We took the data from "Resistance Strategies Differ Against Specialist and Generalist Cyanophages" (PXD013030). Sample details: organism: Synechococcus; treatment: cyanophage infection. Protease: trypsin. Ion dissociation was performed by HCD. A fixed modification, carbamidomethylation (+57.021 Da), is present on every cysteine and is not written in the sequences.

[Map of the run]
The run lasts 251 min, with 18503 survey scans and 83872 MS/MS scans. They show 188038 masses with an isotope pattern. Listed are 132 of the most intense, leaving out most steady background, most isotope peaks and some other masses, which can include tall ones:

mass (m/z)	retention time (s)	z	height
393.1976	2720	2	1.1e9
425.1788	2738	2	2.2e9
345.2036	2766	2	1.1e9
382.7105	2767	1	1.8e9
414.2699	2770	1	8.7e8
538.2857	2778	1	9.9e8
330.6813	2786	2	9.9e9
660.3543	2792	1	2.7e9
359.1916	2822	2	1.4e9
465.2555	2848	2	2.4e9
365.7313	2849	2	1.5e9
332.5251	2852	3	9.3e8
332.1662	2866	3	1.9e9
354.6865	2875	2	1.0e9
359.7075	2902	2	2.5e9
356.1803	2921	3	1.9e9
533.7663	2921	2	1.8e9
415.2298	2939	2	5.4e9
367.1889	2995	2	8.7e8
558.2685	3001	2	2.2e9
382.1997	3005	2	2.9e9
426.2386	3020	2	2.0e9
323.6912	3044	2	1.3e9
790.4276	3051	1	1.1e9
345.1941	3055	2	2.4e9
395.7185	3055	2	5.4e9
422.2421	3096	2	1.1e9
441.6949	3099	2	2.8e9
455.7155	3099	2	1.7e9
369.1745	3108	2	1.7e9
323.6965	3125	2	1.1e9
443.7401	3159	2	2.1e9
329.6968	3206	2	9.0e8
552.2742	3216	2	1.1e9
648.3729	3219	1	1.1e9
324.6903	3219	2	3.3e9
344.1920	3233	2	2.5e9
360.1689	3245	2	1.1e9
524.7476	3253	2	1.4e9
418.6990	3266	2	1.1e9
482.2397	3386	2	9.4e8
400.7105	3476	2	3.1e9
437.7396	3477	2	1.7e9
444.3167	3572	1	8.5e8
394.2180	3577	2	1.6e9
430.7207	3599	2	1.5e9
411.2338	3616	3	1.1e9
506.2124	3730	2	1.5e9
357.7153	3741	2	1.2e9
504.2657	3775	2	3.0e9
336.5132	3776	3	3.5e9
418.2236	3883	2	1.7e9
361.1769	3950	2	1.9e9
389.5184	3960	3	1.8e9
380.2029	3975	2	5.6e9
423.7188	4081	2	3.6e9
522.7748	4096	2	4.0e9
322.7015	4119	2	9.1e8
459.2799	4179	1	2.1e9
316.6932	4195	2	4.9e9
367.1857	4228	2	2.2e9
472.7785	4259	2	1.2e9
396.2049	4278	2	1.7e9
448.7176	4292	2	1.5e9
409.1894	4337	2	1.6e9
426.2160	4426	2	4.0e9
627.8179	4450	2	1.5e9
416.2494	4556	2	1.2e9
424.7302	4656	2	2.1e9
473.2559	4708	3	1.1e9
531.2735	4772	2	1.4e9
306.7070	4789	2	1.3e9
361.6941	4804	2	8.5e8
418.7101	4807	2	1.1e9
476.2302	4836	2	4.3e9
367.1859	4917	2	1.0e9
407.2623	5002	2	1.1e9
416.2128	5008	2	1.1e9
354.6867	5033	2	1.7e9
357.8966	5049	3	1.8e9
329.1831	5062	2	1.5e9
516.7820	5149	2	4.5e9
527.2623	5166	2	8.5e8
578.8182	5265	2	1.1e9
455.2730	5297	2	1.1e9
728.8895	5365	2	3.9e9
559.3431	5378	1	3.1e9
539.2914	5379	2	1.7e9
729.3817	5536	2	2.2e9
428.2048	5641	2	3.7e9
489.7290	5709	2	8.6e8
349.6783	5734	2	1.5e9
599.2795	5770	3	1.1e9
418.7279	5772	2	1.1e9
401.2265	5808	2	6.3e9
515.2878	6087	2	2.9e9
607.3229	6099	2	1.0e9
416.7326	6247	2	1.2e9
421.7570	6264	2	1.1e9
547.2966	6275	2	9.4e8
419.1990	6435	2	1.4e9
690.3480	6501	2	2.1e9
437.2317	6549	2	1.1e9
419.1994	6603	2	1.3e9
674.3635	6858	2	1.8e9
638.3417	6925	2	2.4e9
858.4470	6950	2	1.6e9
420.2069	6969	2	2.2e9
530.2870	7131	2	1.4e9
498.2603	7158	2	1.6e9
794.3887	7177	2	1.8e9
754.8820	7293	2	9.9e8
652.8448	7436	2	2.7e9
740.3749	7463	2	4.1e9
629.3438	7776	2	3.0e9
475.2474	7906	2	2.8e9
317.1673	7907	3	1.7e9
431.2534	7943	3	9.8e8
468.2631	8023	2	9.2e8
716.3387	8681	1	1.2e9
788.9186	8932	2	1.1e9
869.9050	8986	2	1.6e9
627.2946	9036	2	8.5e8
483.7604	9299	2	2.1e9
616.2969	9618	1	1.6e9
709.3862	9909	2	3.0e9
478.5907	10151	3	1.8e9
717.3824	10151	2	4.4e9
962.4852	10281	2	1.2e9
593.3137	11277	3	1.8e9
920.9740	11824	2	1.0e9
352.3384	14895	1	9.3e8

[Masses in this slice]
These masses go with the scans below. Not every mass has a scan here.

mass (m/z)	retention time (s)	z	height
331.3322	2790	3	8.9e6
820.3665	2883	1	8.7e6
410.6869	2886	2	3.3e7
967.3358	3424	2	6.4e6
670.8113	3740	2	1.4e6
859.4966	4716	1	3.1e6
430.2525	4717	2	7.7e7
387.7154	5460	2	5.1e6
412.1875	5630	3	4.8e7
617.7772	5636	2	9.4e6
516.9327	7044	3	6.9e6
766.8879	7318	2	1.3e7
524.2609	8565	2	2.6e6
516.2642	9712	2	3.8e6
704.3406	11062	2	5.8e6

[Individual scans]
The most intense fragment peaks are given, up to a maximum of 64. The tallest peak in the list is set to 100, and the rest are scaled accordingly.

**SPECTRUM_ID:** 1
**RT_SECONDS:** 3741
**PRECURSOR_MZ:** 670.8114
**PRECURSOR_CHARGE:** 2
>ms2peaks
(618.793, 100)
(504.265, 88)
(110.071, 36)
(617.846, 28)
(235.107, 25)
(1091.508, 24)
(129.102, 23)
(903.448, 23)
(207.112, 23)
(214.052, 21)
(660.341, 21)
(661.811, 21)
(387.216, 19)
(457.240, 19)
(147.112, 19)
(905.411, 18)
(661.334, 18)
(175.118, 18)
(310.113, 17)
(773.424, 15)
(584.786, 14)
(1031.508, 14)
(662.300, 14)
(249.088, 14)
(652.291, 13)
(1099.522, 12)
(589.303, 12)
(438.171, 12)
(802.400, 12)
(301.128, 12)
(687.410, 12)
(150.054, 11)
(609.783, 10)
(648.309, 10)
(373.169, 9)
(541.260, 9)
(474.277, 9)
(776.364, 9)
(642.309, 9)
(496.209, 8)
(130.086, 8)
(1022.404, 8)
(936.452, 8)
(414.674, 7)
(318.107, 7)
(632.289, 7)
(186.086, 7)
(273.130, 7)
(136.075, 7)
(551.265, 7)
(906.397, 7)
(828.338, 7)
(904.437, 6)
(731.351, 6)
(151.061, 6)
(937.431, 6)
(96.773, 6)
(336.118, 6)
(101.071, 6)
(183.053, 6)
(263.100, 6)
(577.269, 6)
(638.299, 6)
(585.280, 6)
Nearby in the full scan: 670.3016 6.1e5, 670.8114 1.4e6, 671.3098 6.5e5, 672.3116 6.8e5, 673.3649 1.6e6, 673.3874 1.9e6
What it could be:
1. DGHQTAVEDVNR - 99%
Ion assignments:
* 175.118 = y1
* 802.400 = y7
* 903.448 = y8
* 1031.508 = y9
* 584.786 = y10^2
* 310.113 = b3
* 438.171 = b4
* 661.811 = prec-H2O^2
* 662.300 = prec-NH3^2
* 101.071 = Q immonium
* 110.071 = H immonium

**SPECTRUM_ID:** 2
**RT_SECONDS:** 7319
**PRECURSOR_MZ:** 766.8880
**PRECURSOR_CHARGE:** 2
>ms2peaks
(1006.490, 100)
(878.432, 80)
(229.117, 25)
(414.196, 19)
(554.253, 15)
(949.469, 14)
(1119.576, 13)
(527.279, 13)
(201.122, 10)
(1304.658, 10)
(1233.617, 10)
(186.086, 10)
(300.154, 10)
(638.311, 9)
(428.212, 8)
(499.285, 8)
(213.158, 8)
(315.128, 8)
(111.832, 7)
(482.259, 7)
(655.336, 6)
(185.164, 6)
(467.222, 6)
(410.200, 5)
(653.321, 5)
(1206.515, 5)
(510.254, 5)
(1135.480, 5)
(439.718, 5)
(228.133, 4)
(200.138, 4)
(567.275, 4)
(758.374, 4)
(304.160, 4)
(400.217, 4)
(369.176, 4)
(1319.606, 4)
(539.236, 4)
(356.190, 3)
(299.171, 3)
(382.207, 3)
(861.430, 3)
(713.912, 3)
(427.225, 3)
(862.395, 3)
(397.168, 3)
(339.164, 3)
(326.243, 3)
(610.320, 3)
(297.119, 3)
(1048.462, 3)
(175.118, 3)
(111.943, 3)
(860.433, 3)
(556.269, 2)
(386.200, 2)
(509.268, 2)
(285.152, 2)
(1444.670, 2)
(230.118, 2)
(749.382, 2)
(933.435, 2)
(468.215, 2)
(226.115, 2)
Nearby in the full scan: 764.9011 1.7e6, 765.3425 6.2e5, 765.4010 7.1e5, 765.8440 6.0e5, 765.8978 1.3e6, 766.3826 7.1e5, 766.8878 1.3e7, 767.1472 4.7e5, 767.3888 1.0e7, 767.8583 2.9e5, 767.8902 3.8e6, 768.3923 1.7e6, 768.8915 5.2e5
What it could be:
1. VEANIGAPQVSYRE - 99%
Ion assignments:
* 304.160 = y2
* 467.222 = y3
* 554.253 = y4
* 653.321 = y5
* 878.432 = y7
* 439.718 = y7^2
* 949.469 = y8
* 1006.490 = y9
* 1119.576 = y10
* 1233.617 = y11
* 1304.658 = y12
* 229.117 = b2
* 300.154 = b3
* 414.196 = b4
* 527.279 = b5
* 655.336 = b7
* 397.168 = b4-NH3
* 509.268 = b5-H2O
* 510.254 = b5-NH3
* 567.275 = b6-NH3
* 638.311 = b7-NH3
* 201.122 = a2
* 386.200 = a4
* 499.285 = a5
* 758.374 = prec-NH3^2
* 186.086 = AN internal
* 200.138 = NI-CO internal
* 226.115 = PQ internal
* 228.133 = NI internal
* 285.152 = NIG internal
* 297.119 = EAN-H2O internal
* 299.171 = ANI internal
* 315.128 = EAN internal
* 356.190 = ANIG internal
* 428.212 = EANI internal

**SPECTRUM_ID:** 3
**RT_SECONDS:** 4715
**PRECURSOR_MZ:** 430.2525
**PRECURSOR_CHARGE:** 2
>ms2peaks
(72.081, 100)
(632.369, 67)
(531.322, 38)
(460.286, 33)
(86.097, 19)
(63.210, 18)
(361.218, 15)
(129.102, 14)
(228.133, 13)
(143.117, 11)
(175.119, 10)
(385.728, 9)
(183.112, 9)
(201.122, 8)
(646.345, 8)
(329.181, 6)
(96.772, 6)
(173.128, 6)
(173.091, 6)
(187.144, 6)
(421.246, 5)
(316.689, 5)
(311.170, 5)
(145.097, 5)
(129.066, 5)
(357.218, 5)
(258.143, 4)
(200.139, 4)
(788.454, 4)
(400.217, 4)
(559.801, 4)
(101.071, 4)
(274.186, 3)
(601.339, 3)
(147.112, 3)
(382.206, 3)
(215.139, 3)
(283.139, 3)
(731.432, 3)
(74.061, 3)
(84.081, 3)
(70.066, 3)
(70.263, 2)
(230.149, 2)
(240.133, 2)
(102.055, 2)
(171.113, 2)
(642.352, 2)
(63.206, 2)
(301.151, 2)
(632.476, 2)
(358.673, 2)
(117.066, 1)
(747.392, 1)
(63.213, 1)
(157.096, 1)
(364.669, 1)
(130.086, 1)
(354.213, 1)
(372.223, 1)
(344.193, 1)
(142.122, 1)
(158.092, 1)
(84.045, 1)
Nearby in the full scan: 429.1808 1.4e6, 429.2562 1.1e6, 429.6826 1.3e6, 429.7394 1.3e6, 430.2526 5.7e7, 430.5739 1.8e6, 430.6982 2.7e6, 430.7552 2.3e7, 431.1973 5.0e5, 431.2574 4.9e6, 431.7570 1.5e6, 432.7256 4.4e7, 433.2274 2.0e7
What it could be:
1. AGVTAVSVR - 99%
Ion assignments:
* 175.119 = y1
* 274.186 = y2
* 361.218 = y3
* 460.286 = y4
* 531.322 = y5
* 632.369 = y6
* 316.689 = y6^2
* 731.432 = y7
* 788.454 = y8
* 129.066 = b2
* 228.133 = b3
* 329.181 = b4
* 400.217 = b5
* 158.092 = y1-NH3
* 344.193 = y3-NH3
* 357.218 = y7-H2O^2
* 385.728 = y8-H2O^2
* 311.170 = b4-H2O
* 382.206 = b5-H2O
* 101.071 = a2
* 200.139 = a3
* 372.223 = a5
* 421.246 = prec-H2O^2
* 129.102 = GV-CO internal
* 143.117 = AV-CO internal
* 145.097 = TA-CO internal
* 157.096 = GV internal
* 171.113 = AV internal
* 173.091 = TA internal
* 173.128 = VT-CO internal
* 183.112 = VT-H2O internal
* 201.122 = VT internal
* 240.133 = GVT-H2O internal
* 258.143 = GVT internal
* 72.081 = V immonium
* 74.061 = T immonium

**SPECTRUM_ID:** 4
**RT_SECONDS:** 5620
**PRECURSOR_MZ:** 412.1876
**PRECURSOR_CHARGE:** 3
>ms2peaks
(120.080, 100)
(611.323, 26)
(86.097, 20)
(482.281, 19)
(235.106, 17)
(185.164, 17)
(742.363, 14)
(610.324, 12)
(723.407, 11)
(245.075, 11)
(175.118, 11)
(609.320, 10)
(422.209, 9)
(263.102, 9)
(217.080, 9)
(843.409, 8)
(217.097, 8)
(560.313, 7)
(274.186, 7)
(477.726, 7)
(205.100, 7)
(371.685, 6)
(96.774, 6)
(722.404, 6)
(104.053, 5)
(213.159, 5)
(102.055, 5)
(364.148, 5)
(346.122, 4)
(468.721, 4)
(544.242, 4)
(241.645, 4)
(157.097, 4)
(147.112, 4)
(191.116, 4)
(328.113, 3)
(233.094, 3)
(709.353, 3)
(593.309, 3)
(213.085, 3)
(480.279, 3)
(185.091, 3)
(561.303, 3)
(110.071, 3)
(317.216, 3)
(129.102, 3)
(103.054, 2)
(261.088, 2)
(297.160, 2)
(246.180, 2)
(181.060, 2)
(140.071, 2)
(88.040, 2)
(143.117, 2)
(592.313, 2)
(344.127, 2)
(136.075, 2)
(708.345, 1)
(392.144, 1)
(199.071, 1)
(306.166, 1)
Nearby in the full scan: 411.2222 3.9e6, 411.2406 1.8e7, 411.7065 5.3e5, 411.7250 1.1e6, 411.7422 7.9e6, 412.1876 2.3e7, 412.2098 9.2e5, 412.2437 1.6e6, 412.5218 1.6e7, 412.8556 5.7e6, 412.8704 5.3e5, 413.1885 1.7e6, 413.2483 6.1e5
What it could be:
1. FDETMEAHVR - 99%
Ion assignments:
* 175.118 = y1
* 274.186 = y2
* 482.281 = y4
* 241.645 = y4^2
* 611.323 = y5
* 306.166 = y5^2
* 742.363 = y6
* 371.685 = y6^2
* 843.409 = y7
* 422.209 = y7^2
* 544.242 = y9^2
* 263.102 = b2
* 392.144 = b3
* 593.309 = y5-H2O
* 297.160 = y5-H2O^2
* 477.726 = y8-H2O^2
* 235.106 = a2
* 364.148 = a3
* 205.100 = TM-CO internal
* 217.080 = DE-CO internal
* 233.094 = TM internal
* 245.075 = DE internal
* 261.088 = ME internal
* 328.113 = DET-H2O internal
* 346.122 = DET internal
* 88.040 = D immonium
* 102.055 = E immonium
* 104.053 = M immonium
* 110.071 = H immonium
* 120.080 = F immonium
Looks chimeric with: VLEYAVK (2+, m/z 411.24): y1 147.112, b2 213.159, y2 246.180, y3 317.216, y4 480.279, y5 609.320, y6 722.404

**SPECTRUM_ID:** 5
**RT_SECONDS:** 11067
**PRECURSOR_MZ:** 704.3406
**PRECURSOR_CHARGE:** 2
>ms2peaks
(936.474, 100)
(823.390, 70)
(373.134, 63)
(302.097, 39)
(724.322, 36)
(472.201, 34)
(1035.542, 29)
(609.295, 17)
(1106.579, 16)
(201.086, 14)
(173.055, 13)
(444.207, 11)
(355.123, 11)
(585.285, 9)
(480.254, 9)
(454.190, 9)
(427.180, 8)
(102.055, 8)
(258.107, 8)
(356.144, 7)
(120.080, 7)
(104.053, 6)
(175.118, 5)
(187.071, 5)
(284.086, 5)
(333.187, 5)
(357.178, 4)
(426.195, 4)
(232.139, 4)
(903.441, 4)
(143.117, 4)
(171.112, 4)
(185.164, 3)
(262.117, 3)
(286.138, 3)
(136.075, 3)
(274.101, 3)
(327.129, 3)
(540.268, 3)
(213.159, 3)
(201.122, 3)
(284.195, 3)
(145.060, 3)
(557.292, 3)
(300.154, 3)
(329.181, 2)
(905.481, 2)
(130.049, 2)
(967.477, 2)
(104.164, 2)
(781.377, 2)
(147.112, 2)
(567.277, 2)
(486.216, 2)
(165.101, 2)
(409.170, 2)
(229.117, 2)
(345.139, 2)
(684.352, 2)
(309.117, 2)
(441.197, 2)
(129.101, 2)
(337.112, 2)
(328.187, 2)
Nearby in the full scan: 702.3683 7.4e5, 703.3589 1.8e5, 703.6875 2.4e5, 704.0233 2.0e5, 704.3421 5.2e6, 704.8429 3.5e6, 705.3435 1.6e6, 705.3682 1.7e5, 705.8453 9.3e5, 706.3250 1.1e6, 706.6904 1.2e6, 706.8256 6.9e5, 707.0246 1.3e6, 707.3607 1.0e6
What it could be:
1. DGEAVIVDEFTGR - 99%
Ion assignments:
* 175.118 = y1
* 232.139 = y2
* 333.187 = y3
* 480.254 = y4
* 609.295 = y5
* 724.322 = y6
* 823.390 = y7
* 936.474 = y8
* 1035.542 = y9
* 1106.579 = y10
* 173.055 = b2
* 302.097 = b3
* 373.134 = b4
* 472.201 = b5
* 585.285 = b6
* 684.352 = b7
* 284.086 = b3-H2O
* 355.123 = b4-H2O
* 454.190 = b5-H2O
* 567.277 = b6-H2O
* 145.060 = a2
* 274.101 = a3
* 345.139 = a4
* 444.207 = a5
* 557.292 = a6
* 143.117 = AV-CO internal
* 171.112 = AV internal
* 185.164 = VI-CO internal
* 187.071 = GE internal
* 201.086 = EA internal
* 213.159 = VI internal
* 258.107 = GEA internal
* 284.195 = AVI internal
* 300.154 = EAV internal
* 328.187 = IVD internal
* 357.178 = GEAV internal
* 102.055 = E immonium
* 120.080 = F immonium

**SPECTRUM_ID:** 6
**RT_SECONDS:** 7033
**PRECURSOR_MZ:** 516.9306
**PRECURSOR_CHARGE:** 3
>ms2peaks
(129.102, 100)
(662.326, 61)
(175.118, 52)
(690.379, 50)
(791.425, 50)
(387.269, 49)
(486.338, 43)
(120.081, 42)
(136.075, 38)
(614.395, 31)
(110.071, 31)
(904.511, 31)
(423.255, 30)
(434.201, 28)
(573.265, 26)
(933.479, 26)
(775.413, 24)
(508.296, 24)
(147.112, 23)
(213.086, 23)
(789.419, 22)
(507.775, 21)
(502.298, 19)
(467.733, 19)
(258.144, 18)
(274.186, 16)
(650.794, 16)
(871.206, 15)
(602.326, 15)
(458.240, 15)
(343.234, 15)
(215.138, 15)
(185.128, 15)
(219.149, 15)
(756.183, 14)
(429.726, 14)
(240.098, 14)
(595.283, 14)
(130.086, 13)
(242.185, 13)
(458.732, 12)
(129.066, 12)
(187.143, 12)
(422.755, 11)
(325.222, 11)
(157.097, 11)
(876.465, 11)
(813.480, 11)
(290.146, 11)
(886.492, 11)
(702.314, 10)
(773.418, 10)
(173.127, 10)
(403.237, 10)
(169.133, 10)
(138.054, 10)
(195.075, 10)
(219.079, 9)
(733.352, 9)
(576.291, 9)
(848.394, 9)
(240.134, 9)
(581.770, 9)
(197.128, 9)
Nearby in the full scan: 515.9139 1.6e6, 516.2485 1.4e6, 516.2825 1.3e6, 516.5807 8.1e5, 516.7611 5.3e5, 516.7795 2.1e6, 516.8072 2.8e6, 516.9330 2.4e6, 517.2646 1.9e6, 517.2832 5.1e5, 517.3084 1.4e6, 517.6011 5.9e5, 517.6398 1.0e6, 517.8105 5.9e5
What it could be: none found

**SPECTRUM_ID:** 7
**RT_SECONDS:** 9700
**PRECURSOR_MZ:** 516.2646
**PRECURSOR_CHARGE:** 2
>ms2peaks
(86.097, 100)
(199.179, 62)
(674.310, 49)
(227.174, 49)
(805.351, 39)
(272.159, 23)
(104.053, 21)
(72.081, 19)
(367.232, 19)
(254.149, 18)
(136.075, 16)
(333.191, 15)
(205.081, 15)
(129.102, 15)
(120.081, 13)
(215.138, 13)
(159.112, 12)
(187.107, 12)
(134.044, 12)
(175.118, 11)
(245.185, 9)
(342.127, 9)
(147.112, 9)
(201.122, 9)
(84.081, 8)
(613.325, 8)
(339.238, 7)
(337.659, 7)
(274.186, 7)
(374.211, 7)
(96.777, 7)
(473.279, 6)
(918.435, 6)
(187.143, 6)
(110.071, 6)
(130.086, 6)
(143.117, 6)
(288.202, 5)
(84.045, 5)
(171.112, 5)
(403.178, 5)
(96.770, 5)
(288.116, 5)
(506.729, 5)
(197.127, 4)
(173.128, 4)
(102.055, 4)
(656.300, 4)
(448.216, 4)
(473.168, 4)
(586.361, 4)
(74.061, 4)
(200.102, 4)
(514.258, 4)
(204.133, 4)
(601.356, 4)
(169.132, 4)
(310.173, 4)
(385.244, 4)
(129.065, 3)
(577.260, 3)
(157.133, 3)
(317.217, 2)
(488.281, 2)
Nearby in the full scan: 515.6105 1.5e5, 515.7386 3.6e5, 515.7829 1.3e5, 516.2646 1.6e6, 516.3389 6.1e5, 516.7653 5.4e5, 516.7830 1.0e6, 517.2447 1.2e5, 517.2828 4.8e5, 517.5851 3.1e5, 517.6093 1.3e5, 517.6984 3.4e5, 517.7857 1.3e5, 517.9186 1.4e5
What it could be:
1. LLMPEDWK - 99%
Ion assignments:
* 147.112 = y1
* 333.191 = y2
* 448.216 = y3
* 577.260 = y4
* 674.310 = y5
* 337.659 = y5^2
* 805.351 = y6
* 403.178 = y6^2
* 918.435 = y7
* 227.174 = b2
* 129.102 = y1-H2O
* 130.086 = y1-NH3
* 656.300 = y5-H2O
* 199.179 = a2
* 342.127 = PED internal
* 473.168 = MPED internal
* 84.045 = E-H2O immonium
* 84.081 = K-NH3 immonium
* 86.097 = L/I immonium
* 102.055 = E immonium
* 104.053 = M immonium

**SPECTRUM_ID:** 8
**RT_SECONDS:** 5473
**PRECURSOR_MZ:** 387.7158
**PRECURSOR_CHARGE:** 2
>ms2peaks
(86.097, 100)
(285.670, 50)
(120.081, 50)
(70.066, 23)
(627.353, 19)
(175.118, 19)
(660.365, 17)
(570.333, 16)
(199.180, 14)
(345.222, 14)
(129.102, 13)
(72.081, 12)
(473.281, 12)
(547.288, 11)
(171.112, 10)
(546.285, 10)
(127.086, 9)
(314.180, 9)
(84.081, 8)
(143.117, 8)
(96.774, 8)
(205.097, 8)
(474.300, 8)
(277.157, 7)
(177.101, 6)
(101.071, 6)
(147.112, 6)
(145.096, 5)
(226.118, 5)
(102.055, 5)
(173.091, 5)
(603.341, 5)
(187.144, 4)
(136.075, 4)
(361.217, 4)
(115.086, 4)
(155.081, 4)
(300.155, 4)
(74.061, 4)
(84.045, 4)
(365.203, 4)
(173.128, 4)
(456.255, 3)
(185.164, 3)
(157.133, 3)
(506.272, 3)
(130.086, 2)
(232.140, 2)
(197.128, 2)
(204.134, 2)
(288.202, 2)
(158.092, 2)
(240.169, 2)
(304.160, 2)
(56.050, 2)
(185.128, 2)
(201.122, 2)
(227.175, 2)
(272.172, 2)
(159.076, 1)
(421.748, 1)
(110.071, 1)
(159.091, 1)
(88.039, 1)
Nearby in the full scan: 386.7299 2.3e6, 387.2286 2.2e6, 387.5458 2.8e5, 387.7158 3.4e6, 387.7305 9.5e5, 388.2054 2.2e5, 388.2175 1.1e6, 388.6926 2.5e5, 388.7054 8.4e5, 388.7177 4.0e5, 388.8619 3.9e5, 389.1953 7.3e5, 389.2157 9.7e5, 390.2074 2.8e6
What it could be:
1. FGPQGIR - 99%
Ion assignments:
* 175.118 = y1
* 288.202 = y2
* 345.222 = y3
* 473.281 = y4
* 570.333 = y5
* 285.670 = y5^2
* 627.353 = y6
* 314.180 = y6^2
* 205.097 = b2
* 158.092 = y1-NH3
* 456.255 = y4-NH3
* 277.157 = y5-NH3^2
* 177.101 = a2
* 127.086 = GP-CO internal
* 155.081 = GP internal
* 226.118 = PQ internal
* 70.066 = P immonium
* 84.045 = Q-NH3 immonium
* 86.097 = L/I immonium
* 101.071 = Q immonium
* 120.081 = F immonium
Looks chimeric with: LGEISVR (2+, m/z 387.23): b2 171.112, b3 300.155, y3 361.217, y4 474.300, y5 603.341, y6 660.365

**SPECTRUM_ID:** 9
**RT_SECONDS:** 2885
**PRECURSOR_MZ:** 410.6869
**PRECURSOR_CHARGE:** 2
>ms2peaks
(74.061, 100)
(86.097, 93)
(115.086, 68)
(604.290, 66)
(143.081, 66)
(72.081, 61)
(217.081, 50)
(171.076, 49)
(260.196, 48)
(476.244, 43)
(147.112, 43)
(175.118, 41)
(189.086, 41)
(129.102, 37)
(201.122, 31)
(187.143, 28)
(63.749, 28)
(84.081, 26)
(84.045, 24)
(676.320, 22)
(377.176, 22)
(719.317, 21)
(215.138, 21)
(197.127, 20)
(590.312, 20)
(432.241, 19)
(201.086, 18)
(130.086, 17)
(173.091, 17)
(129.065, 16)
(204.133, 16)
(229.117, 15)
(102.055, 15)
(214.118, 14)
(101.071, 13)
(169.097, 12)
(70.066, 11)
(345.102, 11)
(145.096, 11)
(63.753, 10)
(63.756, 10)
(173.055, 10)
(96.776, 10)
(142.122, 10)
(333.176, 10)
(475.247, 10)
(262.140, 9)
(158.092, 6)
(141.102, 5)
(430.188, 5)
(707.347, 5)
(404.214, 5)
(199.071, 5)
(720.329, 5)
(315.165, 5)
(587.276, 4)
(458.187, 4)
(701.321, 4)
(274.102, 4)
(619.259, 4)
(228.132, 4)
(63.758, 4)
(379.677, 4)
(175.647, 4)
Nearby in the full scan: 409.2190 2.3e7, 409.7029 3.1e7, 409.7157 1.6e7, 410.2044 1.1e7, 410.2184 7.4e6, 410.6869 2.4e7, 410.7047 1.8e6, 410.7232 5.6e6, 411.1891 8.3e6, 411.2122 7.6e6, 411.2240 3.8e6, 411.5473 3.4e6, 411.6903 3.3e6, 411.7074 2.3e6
What it could be:
1. TDGDGDIK - 99%
Ion assignments:
* 147.112 = y1
* 260.196 = y2
* 432.241 = y4
* 604.290 = y6
* 719.317 = y7
* 217.081 = b2
* 274.102 = b3
* 129.102 = y1-H2O
* 130.086 = y1-NH3
* 199.071 = b2-H2O
* 74.061 = a1
* 189.086 = a2
* 345.102 = DGDG internal
* 84.081 = K-NH3 immonium
* 86.097 = L/I immonium

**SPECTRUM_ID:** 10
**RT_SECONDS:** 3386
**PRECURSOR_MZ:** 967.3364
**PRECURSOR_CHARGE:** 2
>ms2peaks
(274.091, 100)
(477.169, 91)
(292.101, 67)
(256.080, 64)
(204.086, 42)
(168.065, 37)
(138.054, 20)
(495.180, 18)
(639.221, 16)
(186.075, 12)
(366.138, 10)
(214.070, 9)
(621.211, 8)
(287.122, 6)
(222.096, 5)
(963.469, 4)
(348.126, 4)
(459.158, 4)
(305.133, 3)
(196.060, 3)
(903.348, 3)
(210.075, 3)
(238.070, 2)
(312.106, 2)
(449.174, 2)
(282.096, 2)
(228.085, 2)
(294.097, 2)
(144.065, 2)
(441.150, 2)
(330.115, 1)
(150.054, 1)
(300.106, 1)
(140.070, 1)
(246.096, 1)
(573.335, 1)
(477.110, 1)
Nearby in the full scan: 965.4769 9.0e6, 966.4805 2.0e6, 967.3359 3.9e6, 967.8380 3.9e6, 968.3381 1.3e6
What it could be: not identified

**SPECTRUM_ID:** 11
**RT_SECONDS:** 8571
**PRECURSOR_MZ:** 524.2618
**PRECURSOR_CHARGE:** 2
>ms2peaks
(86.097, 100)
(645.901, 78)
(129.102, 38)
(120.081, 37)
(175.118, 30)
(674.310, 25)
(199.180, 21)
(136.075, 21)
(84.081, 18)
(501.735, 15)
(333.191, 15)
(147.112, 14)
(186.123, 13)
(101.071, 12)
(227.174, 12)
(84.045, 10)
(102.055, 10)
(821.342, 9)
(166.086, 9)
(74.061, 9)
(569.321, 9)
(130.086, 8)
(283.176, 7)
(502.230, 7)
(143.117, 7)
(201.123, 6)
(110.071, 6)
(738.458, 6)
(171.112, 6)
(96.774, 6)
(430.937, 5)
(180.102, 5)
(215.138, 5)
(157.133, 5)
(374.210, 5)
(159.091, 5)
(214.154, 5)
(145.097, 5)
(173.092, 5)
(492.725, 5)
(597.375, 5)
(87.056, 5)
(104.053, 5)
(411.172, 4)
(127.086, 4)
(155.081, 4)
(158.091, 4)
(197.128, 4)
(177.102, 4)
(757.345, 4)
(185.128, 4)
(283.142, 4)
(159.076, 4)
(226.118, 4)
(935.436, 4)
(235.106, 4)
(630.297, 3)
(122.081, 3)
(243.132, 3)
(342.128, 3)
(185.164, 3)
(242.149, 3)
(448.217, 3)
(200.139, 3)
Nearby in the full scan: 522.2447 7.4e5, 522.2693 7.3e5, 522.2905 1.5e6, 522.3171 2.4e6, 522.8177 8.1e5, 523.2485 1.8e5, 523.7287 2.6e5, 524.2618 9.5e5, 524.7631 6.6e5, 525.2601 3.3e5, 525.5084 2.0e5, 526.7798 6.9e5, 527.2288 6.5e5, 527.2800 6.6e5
Against scan 7, this peptide measures about 15.99 Da heavier. Recurring here: that scan's b2, y1, y2, y3 and y5. Moved by the same mass, divided by the ion's charge: that scan's y6 to 821.342, y6^2 to 411.172.
What it could be:
1. LLM[+15.9949]PEDWK - 99%
Ion assignments:
* 147.112 = y1
* 333.191 = y2
* 448.217 = y3
* 674.310 = y5
* 821.342 = y6
* 411.172 = y6^2
* 227.174 = b2
* 374.210 = b3
* 129.102 = y1-H2O
* 130.086 = y1-NH3
* 757.345 = y6-CH4SO
* 199.180 = a2
* 342.128 = PED internal
* 84.045 = E-H2O immonium
* 84.081 = K-NH3 immonium
* 86.097 = L/I immonium
* 102.055 = E immonium
* 104.053 = M immonium
* 159.091 = W immonium

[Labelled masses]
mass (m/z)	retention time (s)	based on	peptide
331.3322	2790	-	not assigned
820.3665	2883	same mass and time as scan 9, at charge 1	TDGDGDIK
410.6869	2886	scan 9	TDGDGDIK
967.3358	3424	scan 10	not assigned
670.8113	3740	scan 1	DGHQTAVEDVNR
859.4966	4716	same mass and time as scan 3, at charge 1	AGVTAVSVR
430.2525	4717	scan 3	AGVTAVSVR
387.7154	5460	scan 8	FGPQGIR
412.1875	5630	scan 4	FDETMEAHVR
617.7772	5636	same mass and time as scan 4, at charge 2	FDETMEAHVR
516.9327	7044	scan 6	not assigned
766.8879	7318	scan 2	VEANIGAPQVSYRE
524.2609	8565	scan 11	LLM[+15.9949]PEDWK
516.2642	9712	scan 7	LLMPEDWK
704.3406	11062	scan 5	DGEAVIVDEFTGR